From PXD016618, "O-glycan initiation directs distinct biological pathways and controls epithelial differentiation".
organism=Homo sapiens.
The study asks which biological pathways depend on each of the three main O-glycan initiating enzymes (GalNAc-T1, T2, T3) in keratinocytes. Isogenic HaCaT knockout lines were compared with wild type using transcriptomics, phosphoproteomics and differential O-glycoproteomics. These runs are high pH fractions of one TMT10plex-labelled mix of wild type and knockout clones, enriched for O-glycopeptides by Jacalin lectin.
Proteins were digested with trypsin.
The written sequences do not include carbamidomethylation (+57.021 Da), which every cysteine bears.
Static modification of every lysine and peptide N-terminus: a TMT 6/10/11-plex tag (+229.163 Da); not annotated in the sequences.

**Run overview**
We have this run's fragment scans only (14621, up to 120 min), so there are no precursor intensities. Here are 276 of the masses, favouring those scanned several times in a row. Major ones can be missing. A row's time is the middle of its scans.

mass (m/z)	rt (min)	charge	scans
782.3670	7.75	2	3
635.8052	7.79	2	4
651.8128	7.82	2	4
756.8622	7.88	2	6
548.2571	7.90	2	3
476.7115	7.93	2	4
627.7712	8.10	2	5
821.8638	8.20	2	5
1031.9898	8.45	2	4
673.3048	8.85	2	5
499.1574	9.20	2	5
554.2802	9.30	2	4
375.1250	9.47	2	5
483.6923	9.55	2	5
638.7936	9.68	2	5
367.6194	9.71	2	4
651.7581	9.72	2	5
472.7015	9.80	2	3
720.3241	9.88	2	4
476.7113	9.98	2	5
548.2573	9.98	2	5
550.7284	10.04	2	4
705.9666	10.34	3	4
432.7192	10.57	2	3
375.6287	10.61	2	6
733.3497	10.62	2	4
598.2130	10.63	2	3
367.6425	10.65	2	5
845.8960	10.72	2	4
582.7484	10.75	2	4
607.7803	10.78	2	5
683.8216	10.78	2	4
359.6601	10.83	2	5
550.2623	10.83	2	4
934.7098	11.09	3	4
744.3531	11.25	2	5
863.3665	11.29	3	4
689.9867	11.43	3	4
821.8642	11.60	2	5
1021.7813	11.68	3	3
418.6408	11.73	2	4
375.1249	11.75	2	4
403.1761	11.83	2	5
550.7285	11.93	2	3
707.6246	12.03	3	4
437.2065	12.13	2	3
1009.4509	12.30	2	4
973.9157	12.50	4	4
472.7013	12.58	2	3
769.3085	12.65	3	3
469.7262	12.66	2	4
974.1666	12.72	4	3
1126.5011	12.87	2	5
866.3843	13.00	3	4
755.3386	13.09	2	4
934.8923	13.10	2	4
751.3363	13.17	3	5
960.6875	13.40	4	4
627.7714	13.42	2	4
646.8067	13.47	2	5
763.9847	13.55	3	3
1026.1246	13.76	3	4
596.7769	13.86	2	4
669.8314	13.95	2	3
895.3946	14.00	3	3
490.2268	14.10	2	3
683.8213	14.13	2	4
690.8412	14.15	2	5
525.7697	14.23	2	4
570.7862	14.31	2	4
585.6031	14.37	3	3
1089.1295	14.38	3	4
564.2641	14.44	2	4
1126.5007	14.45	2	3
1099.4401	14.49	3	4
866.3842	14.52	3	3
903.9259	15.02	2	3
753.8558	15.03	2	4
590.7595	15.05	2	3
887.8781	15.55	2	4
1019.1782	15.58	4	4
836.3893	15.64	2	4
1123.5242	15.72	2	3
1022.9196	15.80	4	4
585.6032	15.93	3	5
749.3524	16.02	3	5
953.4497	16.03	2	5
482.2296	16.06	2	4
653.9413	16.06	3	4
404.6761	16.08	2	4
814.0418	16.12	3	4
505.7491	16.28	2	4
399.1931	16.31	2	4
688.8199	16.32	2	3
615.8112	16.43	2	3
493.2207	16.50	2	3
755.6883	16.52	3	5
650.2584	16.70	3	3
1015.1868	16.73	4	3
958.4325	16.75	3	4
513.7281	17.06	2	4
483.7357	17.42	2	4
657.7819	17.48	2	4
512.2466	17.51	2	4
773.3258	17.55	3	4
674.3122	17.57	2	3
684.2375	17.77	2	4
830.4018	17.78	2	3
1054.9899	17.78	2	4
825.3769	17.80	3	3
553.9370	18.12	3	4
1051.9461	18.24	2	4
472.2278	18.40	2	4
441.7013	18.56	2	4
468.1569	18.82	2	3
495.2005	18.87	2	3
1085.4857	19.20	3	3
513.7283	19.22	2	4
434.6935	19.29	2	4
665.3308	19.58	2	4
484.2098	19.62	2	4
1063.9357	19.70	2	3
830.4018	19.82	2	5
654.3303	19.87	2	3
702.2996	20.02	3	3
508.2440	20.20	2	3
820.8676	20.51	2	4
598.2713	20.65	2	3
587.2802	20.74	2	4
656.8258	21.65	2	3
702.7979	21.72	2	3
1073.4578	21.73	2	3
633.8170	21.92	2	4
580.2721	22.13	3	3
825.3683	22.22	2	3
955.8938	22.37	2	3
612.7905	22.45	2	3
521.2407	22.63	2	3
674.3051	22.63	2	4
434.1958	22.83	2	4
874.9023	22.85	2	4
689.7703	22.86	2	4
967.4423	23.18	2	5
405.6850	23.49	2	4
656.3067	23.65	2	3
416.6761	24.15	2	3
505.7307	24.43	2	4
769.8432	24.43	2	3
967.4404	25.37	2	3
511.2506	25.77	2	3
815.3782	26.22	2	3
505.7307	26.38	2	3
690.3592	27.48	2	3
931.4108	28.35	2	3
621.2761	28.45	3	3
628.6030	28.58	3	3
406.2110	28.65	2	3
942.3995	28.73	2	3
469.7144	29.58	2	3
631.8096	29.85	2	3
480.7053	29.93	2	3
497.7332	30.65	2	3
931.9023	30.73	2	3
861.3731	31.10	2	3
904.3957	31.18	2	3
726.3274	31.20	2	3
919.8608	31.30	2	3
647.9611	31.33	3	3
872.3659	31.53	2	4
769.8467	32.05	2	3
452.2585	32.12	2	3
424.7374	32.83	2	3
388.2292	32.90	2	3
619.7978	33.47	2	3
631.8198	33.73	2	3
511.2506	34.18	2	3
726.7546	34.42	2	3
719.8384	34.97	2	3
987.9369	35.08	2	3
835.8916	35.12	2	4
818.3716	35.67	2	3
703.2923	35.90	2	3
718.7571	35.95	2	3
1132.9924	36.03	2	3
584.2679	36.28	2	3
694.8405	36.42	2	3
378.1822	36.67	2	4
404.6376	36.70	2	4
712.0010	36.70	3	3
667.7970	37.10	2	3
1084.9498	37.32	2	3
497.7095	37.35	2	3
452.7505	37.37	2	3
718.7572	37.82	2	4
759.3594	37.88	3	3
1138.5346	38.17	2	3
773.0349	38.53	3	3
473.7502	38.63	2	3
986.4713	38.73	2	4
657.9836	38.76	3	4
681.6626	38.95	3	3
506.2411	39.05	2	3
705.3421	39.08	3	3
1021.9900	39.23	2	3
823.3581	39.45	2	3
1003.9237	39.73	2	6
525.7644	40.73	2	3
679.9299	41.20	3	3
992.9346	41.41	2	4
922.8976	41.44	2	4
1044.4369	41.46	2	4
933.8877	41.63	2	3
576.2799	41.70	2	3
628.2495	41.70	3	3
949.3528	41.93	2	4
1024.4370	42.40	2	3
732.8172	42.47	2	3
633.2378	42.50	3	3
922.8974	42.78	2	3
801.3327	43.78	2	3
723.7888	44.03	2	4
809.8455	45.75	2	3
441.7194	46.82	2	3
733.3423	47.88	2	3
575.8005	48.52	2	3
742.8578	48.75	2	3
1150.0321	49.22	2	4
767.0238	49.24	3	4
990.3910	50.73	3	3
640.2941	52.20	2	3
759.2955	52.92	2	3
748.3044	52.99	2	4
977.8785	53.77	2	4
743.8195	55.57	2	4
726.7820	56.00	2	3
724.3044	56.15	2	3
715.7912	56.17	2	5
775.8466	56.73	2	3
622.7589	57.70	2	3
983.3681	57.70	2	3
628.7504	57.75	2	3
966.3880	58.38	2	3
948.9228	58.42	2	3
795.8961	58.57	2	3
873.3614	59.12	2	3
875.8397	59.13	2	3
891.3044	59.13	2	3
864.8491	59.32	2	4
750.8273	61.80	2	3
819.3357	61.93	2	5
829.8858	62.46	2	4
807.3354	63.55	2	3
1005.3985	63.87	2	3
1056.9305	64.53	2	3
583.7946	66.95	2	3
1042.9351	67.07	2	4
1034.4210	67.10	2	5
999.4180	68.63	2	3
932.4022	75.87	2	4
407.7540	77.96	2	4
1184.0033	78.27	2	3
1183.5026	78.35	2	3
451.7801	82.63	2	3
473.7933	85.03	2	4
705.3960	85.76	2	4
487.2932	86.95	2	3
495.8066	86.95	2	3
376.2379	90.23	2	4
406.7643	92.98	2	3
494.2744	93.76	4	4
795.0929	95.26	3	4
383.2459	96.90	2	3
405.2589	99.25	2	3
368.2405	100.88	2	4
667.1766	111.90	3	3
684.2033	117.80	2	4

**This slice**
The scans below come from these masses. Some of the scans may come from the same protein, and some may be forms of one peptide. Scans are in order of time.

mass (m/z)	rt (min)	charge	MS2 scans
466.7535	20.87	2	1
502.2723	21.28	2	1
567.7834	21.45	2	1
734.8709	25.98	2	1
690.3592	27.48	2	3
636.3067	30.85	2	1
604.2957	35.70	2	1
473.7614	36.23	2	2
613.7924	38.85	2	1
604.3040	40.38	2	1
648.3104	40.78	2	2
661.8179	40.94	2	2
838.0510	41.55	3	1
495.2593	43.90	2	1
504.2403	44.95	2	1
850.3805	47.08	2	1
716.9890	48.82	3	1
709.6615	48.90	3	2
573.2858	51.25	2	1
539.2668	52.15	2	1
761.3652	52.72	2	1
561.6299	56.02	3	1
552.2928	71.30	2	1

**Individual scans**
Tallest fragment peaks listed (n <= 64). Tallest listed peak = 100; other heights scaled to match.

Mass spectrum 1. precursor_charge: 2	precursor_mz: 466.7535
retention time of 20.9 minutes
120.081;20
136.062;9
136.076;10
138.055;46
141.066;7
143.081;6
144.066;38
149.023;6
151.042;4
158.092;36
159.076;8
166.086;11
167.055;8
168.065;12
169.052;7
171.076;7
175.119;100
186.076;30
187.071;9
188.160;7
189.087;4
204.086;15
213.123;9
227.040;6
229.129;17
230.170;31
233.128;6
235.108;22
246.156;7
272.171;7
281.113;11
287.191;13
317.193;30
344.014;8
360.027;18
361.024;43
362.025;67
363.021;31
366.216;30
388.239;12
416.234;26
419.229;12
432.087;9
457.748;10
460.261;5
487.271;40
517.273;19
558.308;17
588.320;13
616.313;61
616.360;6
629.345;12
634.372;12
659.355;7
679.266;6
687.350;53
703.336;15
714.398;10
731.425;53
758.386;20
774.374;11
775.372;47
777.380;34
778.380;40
Likeliest peptide: GEAEAAR
Est. probability: 95%
Could also be: none in contention
Peak labels: y1-NH3 = 158.092, y1 = 175.119, y2-NH3 = 229.129, tag ion = 230.170, y2 = 246.156, b1 = 287.191, y3 = 317.193, a2 = 388.239, b2 = 416.234, prec-H2O++ = 457.748, b3 = 487.271, y5 = 517.273, a4 = 588.320, b4 = 616.313, a5 = 659.355, b5 = 687.350, b6 = 758.386

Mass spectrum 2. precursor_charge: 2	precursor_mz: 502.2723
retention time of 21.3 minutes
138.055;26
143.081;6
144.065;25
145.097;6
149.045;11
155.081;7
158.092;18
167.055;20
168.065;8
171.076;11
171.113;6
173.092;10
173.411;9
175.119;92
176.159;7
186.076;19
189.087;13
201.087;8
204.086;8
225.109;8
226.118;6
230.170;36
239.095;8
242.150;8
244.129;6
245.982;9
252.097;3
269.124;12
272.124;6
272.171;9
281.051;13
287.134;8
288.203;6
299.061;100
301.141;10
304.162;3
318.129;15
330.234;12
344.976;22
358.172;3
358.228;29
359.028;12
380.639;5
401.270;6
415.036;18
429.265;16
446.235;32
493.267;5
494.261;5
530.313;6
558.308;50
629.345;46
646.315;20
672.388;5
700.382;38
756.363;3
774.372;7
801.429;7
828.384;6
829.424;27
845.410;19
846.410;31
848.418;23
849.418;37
Likeliest peptide: QAEAAER
Est. probability: 95%
Could also be: none in contention
Peak labels: y1-NH3 = 158.092, y1 = 175.119, tag ion = 230.170, internal-AEA = 272.124, y2-NH3 = 287.134, y2 = 304.162, a1 = 330.234, y3-NH3 = 358.172, b1 = 358.228, a2 = 401.270, b2 = 429.265, y4 = 446.235, prec-H2O++ = 493.267, a3 = 530.313, b3 = 558.308, b4 = 629.345, y6 = 646.315, a5 = 672.388, b5 = 700.382, a6 = 801.429, b6 = 829.424

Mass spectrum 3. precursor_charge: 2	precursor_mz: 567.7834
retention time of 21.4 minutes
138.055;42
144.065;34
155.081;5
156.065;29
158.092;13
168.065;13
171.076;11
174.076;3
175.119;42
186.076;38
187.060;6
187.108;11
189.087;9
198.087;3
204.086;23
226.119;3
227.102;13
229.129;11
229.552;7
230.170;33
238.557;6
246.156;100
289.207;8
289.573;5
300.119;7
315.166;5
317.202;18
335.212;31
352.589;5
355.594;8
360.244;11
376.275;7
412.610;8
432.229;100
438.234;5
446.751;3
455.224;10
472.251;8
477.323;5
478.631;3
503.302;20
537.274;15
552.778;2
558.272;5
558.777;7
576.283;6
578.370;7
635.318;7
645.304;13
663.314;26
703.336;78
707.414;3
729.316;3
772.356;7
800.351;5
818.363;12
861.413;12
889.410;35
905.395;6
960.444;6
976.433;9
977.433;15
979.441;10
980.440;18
Likeliest peptide: SN(+0.98)GSSPEAR
Est. probability: 99%
Could also be: none in contention
Peak labels: y1-NH3 = 158.092, y1 = 175.119, internal-PE = 227.102, y2-NH3 = 229.129, tag ion = 230.170, y2 = 246.156, a1 = 289.207, b1 = 317.202, b2 = 432.229, y4-NH3 = 455.224, y4 = 472.251, b4-H2O = 558.272, prec-H2O++ = 558.777, b4 = 576.283, a5 = 635.318, b5-H2O = 645.304, b5 = 663.314, y7 = 703.336, y8-H2O = 800.351, y8 = 818.363, a7 = 861.413, b7 = 889.410, b8 = 960.444

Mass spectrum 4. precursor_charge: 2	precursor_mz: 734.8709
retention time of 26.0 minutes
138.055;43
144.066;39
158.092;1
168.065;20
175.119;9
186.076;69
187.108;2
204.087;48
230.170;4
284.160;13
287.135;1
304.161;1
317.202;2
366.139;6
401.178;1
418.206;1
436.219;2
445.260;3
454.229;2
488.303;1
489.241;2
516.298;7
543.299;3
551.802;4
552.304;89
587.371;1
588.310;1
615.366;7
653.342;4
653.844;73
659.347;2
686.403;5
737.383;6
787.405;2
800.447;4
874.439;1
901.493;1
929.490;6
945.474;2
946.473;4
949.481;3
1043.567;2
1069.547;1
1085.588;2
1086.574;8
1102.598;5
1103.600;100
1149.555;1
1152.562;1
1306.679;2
Likeliest peptide: S(+365.13)QAVANER
Est. probability: 90%
Could also be: none in contention
Peak labels: ox HexNAc fragment = 138.055, ox HexNAc fragment = 144.066, y1-NH3 = 158.092, ox HexNAc-2H2O = 168.065, y1 = 175.119, ox HexNAc-H2O = 186.076, ox HexNAc = 204.087, tag ion = 230.170, y2-NH3 = 287.135, y2 = 304.161, b1 = 317.202, ox HexHexNAc = 366.139, y3-NH3 = 401.178, y3 = 418.206, b2 = 445.260, a3 = 488.303, y4 = 489.241, b3 = 516.298, Y0++ = 552.304, a4 = 587.371, y5 = 588.310, b4 = 615.366, Y1++ = 653.844, y6 = 659.347, b5 = 686.403, y7 = 787.405, b6 = 800.447, a7 = 901.493, b7 = 929.490, Y0 = 1103.600, Y1 = 1306.679

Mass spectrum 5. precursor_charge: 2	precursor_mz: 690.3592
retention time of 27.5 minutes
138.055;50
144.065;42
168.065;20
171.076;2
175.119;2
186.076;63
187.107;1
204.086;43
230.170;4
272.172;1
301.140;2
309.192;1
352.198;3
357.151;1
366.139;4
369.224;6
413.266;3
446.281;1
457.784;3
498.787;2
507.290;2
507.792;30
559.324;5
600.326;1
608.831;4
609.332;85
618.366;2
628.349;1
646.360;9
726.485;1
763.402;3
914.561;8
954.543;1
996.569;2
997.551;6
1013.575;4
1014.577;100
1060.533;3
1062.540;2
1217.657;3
Likeliest peptide: TSVEPPR + O-linked sugar of composition HexNAc1Hex1 (+365.132 Da) (site open)
Est. probability: 90%
Could also be: none in contention
Peak labels: ox HexNAc fragment = 138.055, ox HexNAc fragment = 144.065, ox HexNAc-2H2O = 168.065, y1 = 175.119, ox HexNAc-H2O = 186.076, internal-SV = 187.107, ox HexNAc = 204.086, tag ion = 230.170, y2 = 272.172, y3-NH3 = 352.198, ox HexHexNAc = 366.139, y3 = 369.224, Y0++ = 507.792, Y1++ = 609.332, a4 = 618.366, b4-H2O = 628.349, b4 = 646.360, Y0 = 1014.577, Y1 = 1217.657

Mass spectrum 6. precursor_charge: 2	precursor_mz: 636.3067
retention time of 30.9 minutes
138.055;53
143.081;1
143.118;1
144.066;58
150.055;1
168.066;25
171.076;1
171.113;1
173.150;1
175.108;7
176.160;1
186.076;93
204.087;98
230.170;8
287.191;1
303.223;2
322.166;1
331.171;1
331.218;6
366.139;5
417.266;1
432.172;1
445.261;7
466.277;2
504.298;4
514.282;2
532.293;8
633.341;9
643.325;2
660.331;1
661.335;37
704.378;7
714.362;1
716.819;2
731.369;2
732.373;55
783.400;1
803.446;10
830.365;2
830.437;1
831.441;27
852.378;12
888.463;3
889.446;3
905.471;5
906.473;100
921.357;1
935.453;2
Likeliest peptide: TNSEAVG plus O-linked sugar of composition HexNAc1Hex1 (+365.132 Da), site not determined
Est. probability: 90%
Could also be: none in contention
Peak labels: ox HexNAc fragment = 138.055, internal-AV-CO = 143.118, ox HexNAc fragment = 144.066, ox HexNAc-2H2O = 168.066, internal-AV = 171.113, y2 = 175.108, ox HexNAc-H2O = 186.076, ox HexNAc = 204.087, tag ion = 230.170, a1 = 303.223, b1 = 331.218, ox HexHexNAc = 366.139, a2 = 417.266, b2 = 445.261, a3 = 504.298, b3-H2O = 514.282, b3 = 532.293, a4 = 633.341, b4-H2O = 643.325, b4 = 661.335, a5 = 704.378, b5-H2O = 714.362, b5 = 732.373, a6 = 803.446, b6 = 831.441, Y0 = 906.473

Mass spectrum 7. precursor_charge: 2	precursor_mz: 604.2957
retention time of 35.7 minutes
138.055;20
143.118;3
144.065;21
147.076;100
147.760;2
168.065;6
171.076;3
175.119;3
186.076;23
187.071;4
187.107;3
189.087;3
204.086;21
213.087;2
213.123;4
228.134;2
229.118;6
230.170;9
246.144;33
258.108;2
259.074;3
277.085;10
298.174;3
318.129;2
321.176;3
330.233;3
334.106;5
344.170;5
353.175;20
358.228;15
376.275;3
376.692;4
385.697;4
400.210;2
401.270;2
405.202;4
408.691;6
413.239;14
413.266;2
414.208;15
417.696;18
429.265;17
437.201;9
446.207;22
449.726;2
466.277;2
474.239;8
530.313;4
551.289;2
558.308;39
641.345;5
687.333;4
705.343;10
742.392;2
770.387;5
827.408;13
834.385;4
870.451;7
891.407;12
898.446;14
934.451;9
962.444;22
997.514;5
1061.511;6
Likeliest peptide: QAEM(+15.99)EGAVQ
Est. probability: 99%
Could also be: none in contention
Peak labels: y1 = 147.076, internal-EG = 187.071, y2-H2O = 228.134, y2-NH3 = 229.118, tag ion = 230.170, y2 = 246.144, internal-EGA = 258.108, internal-EM(+15.99)-H2O = 259.074, internal-EM(+15.99) = 277.085, a1 = 330.233, internal-M(+15.99)EG = 334.106, b1 = 358.228, a2 = 401.270, b2 = 429.265, a3 = 530.313, b3 = 558.308, b4-CH4SO = 641.345, b4-H2O = 687.333, b4 = 705.343, b5-CH4SO = 770.387, b6-CH4SO = 827.408, b5 = 834.385, b6 = 891.407, b7-CH4SO = 898.446, a7 = 934.451, b7 = 962.444, b8-CH4SO = 997.514, b8 = 1061.511

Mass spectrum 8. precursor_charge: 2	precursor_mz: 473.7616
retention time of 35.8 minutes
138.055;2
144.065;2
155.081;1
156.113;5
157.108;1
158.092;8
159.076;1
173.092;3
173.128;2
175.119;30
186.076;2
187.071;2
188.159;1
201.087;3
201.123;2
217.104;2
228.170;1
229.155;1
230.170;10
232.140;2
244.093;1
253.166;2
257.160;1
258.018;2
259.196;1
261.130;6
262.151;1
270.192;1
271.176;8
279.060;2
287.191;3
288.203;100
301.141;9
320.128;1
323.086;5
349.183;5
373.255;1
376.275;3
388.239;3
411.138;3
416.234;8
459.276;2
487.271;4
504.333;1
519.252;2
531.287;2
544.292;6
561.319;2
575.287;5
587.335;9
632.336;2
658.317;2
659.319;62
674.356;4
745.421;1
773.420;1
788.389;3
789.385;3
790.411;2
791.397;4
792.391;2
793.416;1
Likeliest peptide: GEAGDLR
Est. probability: 75%
Could also be: none in contention
Peak labels: y1-H2O = 157.108, y1-NH3 = 158.092, internal-EA-CO = 173.092, y1 = 175.119, internal-EA = 201.087, tag ion = 230.170, internal-AGD = 244.093, a1 = 259.196, y2-H2O = 270.192, y2-NH3 = 271.176, b1 = 287.191, y2 = 288.203, a2 = 388.239, b2 = 416.234, a3 = 459.276, b3 = 487.271, y5 = 531.287, b4 = 544.292, b5 = 659.319

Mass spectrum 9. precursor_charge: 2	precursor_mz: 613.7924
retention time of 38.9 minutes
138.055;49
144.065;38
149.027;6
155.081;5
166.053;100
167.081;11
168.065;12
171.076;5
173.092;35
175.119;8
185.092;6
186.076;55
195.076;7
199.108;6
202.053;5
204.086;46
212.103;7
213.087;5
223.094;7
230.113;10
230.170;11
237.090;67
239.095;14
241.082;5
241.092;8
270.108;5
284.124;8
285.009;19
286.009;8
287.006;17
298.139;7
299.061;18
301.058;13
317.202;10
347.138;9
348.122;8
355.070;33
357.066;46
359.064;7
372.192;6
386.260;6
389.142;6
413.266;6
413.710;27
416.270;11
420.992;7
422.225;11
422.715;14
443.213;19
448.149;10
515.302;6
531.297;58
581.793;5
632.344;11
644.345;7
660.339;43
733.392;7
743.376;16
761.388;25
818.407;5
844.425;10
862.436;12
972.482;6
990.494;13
Likeliest peptide: SVDETTQAM(+15.99)
Est. probability: 99%
Could also be: none in contention
Peak labels: y1 = 166.053, y2-CH4SO = 173.092, tag ion = 230.170, y2 = 237.090, b1 = 317.202, y3-H2O = 347.138, y3-NH3 = 348.122, b2 = 416.270, b3 = 531.297, prec-CH4SO++ = 581.793, a4 = 632.344, b4 = 660.339, a5 = 733.392, b5-H2O = 743.376, b5 = 761.388, b6-H2O = 844.425, b6 = 862.436, b7-H2O = 972.482, b7 = 990.494

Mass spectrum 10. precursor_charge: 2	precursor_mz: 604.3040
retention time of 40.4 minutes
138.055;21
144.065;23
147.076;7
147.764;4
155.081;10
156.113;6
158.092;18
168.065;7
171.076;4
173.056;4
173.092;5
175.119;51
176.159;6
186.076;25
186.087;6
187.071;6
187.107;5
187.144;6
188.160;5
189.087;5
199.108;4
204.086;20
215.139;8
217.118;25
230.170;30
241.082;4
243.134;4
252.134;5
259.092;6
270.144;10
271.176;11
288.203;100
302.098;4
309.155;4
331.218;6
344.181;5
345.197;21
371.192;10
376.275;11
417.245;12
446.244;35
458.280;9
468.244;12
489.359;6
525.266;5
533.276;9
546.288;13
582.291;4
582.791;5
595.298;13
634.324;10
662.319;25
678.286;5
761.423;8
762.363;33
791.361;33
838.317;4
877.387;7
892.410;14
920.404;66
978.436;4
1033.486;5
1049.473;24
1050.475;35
Likeliest peptide: TDSEEEIR
Est. probability: 99%
Could also be: none in contention
Peak labels: y1-NH3 = 158.092, y1 = 175.119, internal-EI-CO = 215.139, tag ion = 230.170, internal-EE-H2O = 241.082, internal-EI = 243.134, internal-EE = 259.092, y2-NH3 = 271.176, y2 = 288.203, b1 = 331.218, y3 = 417.245, b2 = 446.244, b3 = 533.276, y4 = 546.288, prec-H2O++ = 595.298, a4 = 634.324, b4 = 662.319, y6 = 762.363, b5 = 791.361, y7 = 877.387, a6 = 892.410, b6 = 920.404, b7 = 1033.486

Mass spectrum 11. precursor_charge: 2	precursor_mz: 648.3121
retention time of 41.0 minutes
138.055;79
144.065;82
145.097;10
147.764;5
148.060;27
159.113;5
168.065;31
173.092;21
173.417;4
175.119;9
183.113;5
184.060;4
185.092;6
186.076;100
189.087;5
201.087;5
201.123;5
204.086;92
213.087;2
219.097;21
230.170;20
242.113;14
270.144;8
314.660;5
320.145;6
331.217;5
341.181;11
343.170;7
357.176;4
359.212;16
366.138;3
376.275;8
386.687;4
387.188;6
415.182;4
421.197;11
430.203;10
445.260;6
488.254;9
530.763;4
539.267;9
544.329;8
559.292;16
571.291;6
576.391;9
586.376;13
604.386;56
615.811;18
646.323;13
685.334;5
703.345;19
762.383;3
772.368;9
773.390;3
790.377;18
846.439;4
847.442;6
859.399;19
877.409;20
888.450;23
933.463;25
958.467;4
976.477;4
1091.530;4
Likeliest peptide: EEASGSSVTAE
Est. probability: 99%
Could also be: none in contention
Peak labels: y1 = 148.060, y2-H2O = 201.087, y2 = 219.097, tag ion = 230.170, y3 = 320.145, a1 = 331.217, b1 = 359.212, b2 = 488.254, b3 = 559.292, b4 = 646.323, b5-H2O = 685.334, b5 = 703.345, a6 = 762.383, b6-H2O = 772.368, b6 = 790.377, b7-H2O = 859.399, b7 = 877.409, b8-H2O = 958.467, b8 = 976.477

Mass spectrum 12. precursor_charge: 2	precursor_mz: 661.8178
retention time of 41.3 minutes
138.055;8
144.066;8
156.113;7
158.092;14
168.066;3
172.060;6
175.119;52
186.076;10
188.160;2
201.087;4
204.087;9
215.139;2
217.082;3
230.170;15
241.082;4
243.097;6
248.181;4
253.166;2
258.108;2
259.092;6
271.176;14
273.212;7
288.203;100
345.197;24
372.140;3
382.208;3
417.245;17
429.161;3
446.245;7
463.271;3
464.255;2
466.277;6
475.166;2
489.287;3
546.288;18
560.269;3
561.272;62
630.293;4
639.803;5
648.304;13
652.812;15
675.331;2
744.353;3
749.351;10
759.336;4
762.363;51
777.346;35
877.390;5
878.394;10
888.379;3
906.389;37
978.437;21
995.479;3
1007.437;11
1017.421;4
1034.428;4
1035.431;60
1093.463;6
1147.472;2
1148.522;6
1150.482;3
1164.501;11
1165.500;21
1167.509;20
Compared with scan 10, this peptide measures about 115.03 Da heavier. Recurring here: scan 10's y1, y2, y3, y4, y6 and y7. Shifted by that mass: that scan's b1 to 446.245 (b2 here), b2 to 561.272 (b3 here), b3 to 648.304 (b4 here), b4 to 777.346 (b5 here), b5 to 906.389 (b6 here).
Likeliest peptide: DTDSEEEIR
Est. probability: 99%
Could also be: none in contention
Peak labels: y1-NH3 = 158.092, y1 = 175.119, internal-TD = 217.082, tag ion = 230.170, internal-EE-H2O = 241.082, internal-EE = 259.092, y2-NH3 = 271.176, y2 = 288.203, b1 = 345.197, y3 = 417.245, b2 = 446.245, internal-SEEE = 475.166, y4 = 546.288, b3 = 561.272, b4-H2O = 630.293, b4 = 648.304, prec-H2O++ = 652.812, y5 = 675.331, y6-H2O = 744.353, a5 = 749.351, b5-H2O = 759.336, y6 = 762.363, b5 = 777.346, y7 = 877.390, a6 = 878.394, b6-H2O = 888.379, b6 = 906.389, y8 = 978.437, a7 = 1007.437, b7-H2O = 1017.421, b7 = 1035.431, b8 = 1148.522

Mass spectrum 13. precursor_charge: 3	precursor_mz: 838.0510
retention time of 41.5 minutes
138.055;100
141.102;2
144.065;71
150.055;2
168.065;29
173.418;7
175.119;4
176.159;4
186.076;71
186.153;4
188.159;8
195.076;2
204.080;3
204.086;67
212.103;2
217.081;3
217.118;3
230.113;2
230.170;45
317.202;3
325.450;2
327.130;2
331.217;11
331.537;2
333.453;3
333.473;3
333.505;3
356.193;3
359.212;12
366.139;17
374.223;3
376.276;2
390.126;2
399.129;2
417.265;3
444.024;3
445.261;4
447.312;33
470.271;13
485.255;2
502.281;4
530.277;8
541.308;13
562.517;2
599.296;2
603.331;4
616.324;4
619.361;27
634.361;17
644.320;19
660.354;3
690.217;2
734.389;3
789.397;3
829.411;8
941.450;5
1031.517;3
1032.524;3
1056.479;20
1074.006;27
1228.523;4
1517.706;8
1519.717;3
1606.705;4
Likeliest peptide: SGAASGEASEGAEASDAPPTR, carrying O-linked sugar of composition HexNAc1Hex1 (+365.132 Da) at an undetermined site
Est. probability: 90%
Could also be: none in contention
Peak labels: ox HexNAc fragment = 138.055, ox HexNAc fragment = 144.065, ox HexNAc-2H2O = 168.065, y1 = 175.119, ox HexNAc-H2O = 186.076, ox HexNAc = 204.086, internal-AAS-H2O = 212.103, internal-SE = 217.081, internal-AAS = 230.113, tag ion = 230.170, b1 = 317.202, y3-NH3 = 356.193, ox HexHexNAc = 366.139, b2 = 374.223, a3 = 417.265, b3 = 445.261, y4 = 470.271, y5 = 541.308, b5 = 603.331, b6 = 660.354, b7 = 789.397, Y0++ = 1074.006, b16 = 1606.705

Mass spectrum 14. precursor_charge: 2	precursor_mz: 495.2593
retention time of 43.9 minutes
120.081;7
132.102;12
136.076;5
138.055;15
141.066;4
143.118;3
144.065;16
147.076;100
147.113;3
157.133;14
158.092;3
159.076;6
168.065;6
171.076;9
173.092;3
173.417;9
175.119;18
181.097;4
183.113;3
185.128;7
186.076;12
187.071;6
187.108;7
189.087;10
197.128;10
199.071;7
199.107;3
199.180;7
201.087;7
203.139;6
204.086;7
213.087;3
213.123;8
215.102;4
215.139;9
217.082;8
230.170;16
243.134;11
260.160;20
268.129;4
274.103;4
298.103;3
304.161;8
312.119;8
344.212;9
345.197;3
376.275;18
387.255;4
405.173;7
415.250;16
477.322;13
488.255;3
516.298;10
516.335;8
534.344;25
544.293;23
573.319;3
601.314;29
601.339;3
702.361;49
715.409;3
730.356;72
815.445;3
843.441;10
Likeliest peptide: GGAEGELQ
Est. probability: 98%
Could also be: none in contention
Peak labels: y1 = 147.076, tag ion = 230.170, y2-NH3 = 243.134, y2 = 260.160, b2 = 344.212, a3 = 387.255, b3 = 415.250, a4 = 516.298, b4 = 544.293, a5 = 573.319, b5 = 601.314, a6 = 702.361, b6 = 730.356, a7 = 815.445, b7 = 843.441

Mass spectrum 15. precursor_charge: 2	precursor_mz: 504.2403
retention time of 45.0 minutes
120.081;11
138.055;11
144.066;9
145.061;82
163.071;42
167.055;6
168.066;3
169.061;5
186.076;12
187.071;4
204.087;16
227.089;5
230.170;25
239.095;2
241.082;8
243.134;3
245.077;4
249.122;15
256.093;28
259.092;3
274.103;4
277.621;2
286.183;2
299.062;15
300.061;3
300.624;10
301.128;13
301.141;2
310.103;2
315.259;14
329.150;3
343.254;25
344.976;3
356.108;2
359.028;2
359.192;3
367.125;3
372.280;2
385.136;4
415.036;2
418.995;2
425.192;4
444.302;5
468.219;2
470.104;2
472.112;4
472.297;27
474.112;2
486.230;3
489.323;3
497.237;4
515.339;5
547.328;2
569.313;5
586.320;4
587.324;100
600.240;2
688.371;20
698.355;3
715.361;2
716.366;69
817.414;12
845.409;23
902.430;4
Likeliest peptide: IEDEEGS
Est. probability: 50%
Could also be: LEDEEGS 50%
Leucine and isoleucine cannot be told apart here.
Peak labels for the first candidate: y2-H2O = 145.061, y2 = 163.071, internal-EG-H2O = 169.061, internal-EG = 187.071, tag ion = 230.170, internal-EE-H2O = 241.082, internal-ED = 245.077, internal-EE = 259.092, y3-H2O = 274.103, a1 = 315.259, b1 = 343.254, a2 = 444.302, b2 = 472.297, b3-H2O = 569.313, b3 = 587.324, a4 = 688.371, b4-H2O = 698.355, b4 = 716.366, a5 = 817.414, b5 = 845.409, b6 = 902.430

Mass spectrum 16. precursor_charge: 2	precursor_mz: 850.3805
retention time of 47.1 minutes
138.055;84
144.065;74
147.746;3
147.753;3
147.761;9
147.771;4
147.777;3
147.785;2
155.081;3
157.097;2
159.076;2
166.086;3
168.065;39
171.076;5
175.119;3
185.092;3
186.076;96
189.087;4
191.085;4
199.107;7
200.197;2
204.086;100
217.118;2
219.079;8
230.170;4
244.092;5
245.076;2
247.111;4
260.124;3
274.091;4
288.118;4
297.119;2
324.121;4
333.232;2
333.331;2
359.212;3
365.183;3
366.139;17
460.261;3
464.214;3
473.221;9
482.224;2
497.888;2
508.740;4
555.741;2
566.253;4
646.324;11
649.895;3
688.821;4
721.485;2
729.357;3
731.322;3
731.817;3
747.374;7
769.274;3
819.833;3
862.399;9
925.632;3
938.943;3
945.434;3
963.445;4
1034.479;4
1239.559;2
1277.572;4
Likeliest peptide: ETADTDTADQVM(+15.99)AS
Est. probability: 90%
Could also be: none in contention
Peak labels: y2-H2O = 159.076, tag ion = 230.170, y3-CH4SO = 260.124, y3 = 324.121, b1 = 359.212, b2 = 460.261, b4 = 646.324, b5-H2O = 729.357, b5 = 747.374, b6 = 862.399, b7-H2O = 945.434, b7 = 963.445, b8 = 1034.479, b10 = 1277.572

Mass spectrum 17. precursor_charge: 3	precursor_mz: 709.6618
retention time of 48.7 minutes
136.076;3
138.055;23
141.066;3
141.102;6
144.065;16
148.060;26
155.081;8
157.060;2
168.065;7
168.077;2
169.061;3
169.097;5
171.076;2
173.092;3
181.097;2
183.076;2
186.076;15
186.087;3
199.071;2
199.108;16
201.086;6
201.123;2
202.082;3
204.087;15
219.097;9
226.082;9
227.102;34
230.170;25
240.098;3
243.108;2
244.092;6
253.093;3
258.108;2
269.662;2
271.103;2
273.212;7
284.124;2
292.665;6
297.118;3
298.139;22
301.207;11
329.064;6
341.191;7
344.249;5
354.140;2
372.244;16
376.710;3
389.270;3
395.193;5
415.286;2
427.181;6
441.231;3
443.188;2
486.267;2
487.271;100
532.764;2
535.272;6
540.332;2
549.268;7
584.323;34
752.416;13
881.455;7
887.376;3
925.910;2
Likeliest peptide: AADPPAENSSAPEAEQGGAE
Est. probability: 90%
Could also be: none in contention
Peak labels: internal-PA-CO = 141.102, y1 = 148.060, internal-PA = 169.097, internal-QG = 186.087, internal-PE-CO = 199.108, y2-H2O = 201.086, internal-NS = 202.082, y2 = 219.097, internal-EN-H2O = 226.082, internal-PE = 227.102, tag ion = 230.170, internal-QGG = 243.108, internal-EN = 244.092, y3-H2O = 258.108, a1 = 273.212, internal-ADP = 284.124, internal-PAE = 298.139, b1 = 301.207, a2 = 344.249, b2 = 372.244, internal-PPAE = 395.193, internal-PEAE = 427.181, y5-H2O = 443.188, b3 = 487.271, b4 = 584.323, b6 = 752.416, b7 = 881.455, y9 = 887.376

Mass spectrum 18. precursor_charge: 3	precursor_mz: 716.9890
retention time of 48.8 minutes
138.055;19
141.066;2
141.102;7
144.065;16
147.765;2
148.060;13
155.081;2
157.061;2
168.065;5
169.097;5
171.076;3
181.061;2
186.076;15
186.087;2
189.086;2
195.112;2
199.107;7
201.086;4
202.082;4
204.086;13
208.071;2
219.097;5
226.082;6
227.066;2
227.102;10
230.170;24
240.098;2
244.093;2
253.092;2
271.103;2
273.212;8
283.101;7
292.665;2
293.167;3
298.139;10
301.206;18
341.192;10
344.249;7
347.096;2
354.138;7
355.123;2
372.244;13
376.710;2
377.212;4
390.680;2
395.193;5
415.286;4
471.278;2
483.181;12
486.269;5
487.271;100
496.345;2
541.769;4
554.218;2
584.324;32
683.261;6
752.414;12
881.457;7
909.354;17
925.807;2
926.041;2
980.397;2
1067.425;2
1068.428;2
Likeliest peptide: unknown

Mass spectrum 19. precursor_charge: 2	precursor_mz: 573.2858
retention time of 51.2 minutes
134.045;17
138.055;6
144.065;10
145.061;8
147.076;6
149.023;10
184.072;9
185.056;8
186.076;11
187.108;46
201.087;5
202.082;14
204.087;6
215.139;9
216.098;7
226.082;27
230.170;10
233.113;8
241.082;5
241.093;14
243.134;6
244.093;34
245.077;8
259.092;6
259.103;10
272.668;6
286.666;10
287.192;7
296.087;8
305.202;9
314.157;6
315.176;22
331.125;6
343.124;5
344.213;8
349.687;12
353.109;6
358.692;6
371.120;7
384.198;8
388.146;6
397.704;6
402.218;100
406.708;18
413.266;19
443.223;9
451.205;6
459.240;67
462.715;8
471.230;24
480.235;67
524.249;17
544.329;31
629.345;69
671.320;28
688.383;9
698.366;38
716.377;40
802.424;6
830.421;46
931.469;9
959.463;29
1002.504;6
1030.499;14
Likeliest peptide: GN(+0.98)GIGSNEAP
Est. probability: 99%
Could also be: none in contention
Peak labels: internal-GS = 145.061, internal-SN-H2O = 184.072, y2 = 187.108, internal-EA = 201.087, internal-SN = 202.082, internal-NE-CO = 216.098, internal-NE-H2O = 226.082, tag ion = 230.170, internal-GSN-H2O = 241.093, internal-NE = 244.093, internal-GSN = 259.103, b1 = 287.192, internal-SNE = 331.125, internal-GSNE = 388.146, b2 = 402.218, b3 = 459.240, b5 = 629.345, a6 = 688.383, b6-H2O = 698.366, b6 = 716.377, a7 = 802.424, b7 = 830.421, a8 = 931.469, b8 = 959.463, a9 = 1002.504, b9 = 1030.499

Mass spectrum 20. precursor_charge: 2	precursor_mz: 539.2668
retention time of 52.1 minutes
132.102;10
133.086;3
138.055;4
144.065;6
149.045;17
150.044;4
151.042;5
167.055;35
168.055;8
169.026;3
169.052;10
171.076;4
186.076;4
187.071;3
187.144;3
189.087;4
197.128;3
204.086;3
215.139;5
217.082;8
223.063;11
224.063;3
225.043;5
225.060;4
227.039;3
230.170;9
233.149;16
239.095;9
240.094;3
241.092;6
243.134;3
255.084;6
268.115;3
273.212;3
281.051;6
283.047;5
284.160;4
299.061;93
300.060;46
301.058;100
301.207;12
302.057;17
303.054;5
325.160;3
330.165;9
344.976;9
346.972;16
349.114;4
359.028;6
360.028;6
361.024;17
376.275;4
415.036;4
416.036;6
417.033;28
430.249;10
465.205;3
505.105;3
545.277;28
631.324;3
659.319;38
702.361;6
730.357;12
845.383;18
Likeliest peptide: AEDNADTL
Est. probability: 99%
Could also be: none in contention
Peak labels: y1 = 132.102, y2-H2O = 215.139, tag ion = 230.170, y2 = 233.149, a1 = 273.212, b1 = 301.207, y3-H2O = 330.165, b2 = 430.249, b3 = 545.277, a4 = 631.324, b4 = 659.319, a5 = 702.361, b5 = 730.357, b6 = 845.383

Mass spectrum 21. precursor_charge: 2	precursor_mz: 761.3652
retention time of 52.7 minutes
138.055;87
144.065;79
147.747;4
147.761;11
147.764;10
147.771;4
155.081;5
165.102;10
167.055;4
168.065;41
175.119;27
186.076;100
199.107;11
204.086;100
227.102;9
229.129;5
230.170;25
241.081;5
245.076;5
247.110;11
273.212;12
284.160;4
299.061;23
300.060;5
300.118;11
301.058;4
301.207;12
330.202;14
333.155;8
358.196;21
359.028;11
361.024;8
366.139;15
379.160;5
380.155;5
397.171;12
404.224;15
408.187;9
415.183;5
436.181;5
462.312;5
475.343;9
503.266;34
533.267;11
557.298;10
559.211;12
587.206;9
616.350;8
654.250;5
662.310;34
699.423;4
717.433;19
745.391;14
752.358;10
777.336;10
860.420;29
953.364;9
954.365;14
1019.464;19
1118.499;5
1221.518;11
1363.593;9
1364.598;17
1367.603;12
Likeliest peptide: ASDLEDEESAAR
Est. probability: 99%
Could also be: none in contention
Peak labels: y1 = 175.119, y2-NH3 = 229.129, tag ion = 230.170, a1 = 273.212, b1 = 301.207, y4 = 404.224, b3 = 503.266, y5 = 533.267, b4 = 616.350, y6 = 662.310, b5 = 745.391, prec-H2O++ = 752.358, y7 = 777.336, b6 = 860.420, y9 = 1019.464, b8 = 1118.499, y11 = 1221.518

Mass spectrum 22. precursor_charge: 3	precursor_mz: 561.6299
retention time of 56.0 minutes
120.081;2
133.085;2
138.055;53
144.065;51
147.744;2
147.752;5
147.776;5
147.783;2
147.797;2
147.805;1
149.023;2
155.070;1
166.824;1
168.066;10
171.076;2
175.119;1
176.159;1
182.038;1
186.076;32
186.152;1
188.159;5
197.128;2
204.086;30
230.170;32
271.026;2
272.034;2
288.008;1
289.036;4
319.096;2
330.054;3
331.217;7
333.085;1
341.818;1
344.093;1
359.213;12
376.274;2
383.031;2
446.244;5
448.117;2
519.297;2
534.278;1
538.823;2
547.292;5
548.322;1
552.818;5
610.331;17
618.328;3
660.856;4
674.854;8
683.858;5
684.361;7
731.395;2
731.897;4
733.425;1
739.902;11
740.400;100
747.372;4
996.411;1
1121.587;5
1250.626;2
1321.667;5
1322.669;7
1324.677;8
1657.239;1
Likeliest peptide: ESTAEKDEL + O-linked sugar of composition HexNAc1 (+203.079 Da) (site open)
Est. probability: 90%
Could also be: none in contention
Peak labels: ox HexNAc fragment = 138.055, ox HexNAc fragment = 144.065, ox HexNAc-2H2O = 168.066, ox HexNAc-H2O = 186.076, ox HexNAc = 204.086, tag ion = 230.170, a1 = 331.217, b1 = 359.213, b2 = 446.244, a3 = 519.297, b3 = 547.292, b6++ = 552.818, b7++ = 610.331, b4 = 618.328, b8++ = 674.854, y4 = 733.425, Y0++ = 740.400, b5 = 747.372, y8 = 1121.587

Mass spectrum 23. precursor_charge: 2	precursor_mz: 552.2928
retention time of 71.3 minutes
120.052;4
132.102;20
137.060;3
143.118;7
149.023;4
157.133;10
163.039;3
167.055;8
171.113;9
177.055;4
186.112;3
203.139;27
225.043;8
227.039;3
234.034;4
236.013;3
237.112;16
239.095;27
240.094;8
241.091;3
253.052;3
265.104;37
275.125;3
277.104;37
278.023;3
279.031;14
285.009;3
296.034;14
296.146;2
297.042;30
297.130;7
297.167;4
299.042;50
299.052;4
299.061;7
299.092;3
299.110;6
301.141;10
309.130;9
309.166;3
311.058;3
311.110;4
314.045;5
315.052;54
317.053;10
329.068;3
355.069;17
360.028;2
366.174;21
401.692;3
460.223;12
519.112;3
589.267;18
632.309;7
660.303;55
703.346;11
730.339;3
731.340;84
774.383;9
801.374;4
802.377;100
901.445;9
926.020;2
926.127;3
Likeliest peptide: DDEAAAVAL
Est. probability: 99%
Could also be: none in contention
Peak labels: y1 = 132.102, y2 = 203.139, b2 = 460.223, b3 = 589.267, a4 = 632.309, b4 = 660.303, a5 = 703.346, b5 = 731.340, a6 = 774.383, b6 = 802.377, b7 = 901.445

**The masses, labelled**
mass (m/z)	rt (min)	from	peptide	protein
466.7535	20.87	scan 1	GEAEAAR	PLEC
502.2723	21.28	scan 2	QAEAAER	PLEC
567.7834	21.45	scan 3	SN(+0.98)GSSPEAR	TRIM29
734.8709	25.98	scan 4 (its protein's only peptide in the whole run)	S(+365.13)QAVANER	GALNT5 (rests on one peptide)
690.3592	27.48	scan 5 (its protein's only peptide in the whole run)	TSVEPPR plus O-linked sugar of composition HexNAc1Hex1 (+365.132 Da), site not determined	MAGEL2 (rests on one peptide)
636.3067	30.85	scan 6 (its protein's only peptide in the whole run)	TNSEAVG plus O-linked sugar of composition HexNAc1Hex1 (+365.132 Da), site not determined	CSGALNACT2 (rests on one peptide)
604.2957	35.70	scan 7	QAEM(+15.99)EGAVQ	CAVIN1
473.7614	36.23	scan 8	GEAGDLR (uncertain)	CAVIN1, if the peptide is right
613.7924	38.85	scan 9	SVDETTQAM(+15.99)	U2AF2
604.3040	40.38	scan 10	TDSEEEIR	CALM1
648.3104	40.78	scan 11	EEASGSSVTAE	XRCC5
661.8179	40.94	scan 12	DTDSEEEIR	CALM1
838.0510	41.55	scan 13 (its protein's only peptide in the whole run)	SGAASGEASEGAEASDAPPTR, carrying O-linked sugar of composition HexNAc1Hex1 (+365.132 Da) at an undetermined site	SHISA9 (rests on one peptide)
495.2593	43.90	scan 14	GGAEGELQ	PLEC (or a close relative)
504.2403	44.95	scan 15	IEDEEGS (I or L uncertain)	PCNA (or a close relative)
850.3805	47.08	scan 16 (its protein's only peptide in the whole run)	ETADTDTADQVM(+15.99)AS	ACTN1 (rests on one peptide)
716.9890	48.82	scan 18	not assigned	-
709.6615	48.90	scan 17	AADPPAENSSAPEAEQGGAE	YBX1
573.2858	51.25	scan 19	GN(+0.98)GIGSNEAP	TRIM29
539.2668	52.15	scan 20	AEDNADTL	PCNA
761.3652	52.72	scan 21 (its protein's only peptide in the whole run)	ASDLEDEESAAR	ZC3H18 (rests on one peptide)
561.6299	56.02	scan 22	ESTAEKDEL + O-linked sugar of composition HexNAc1 (+203.079 Da) (site open)	HSP90B1 (or a close relative)
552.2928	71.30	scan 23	DDEAAAVAL	XRCC5

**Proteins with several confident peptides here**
- Scans 1, 2 and 14: 3 peptides of Plectin (PLEC, Q15149). These scans cover residues 1576-1582, 1606-1613 and 2218-2224 of its 4684 residues. 1 of the peptides could also come from a close relative.
- Scans 3 and 19: 2 peptides of Tripartite motif-containing protein 29 (TRIM29, Q14134). These scans cover residues 9-17 and 579-588 of its 588 residues.
- Scans 10 and 12: 2 peptides of Calmodulin-1 (CALM1, P0DP23). These scans cover residues 79-87 of its 149 residues.
- Scans 11 and 23: 2 peptides of X-ray repair cross-complementing protein 5 (XRCC5, P13010). These scans cover residues 369-377 and 689-699 of its 732 residues.
- Scans 15 and 20: 2 peptides of Proliferating cell nuclear antigen (PCNA, P12004). These scans cover residues 92-99 and 255-261 of its 261 residues. 1 of the peptides could also come from a close relative.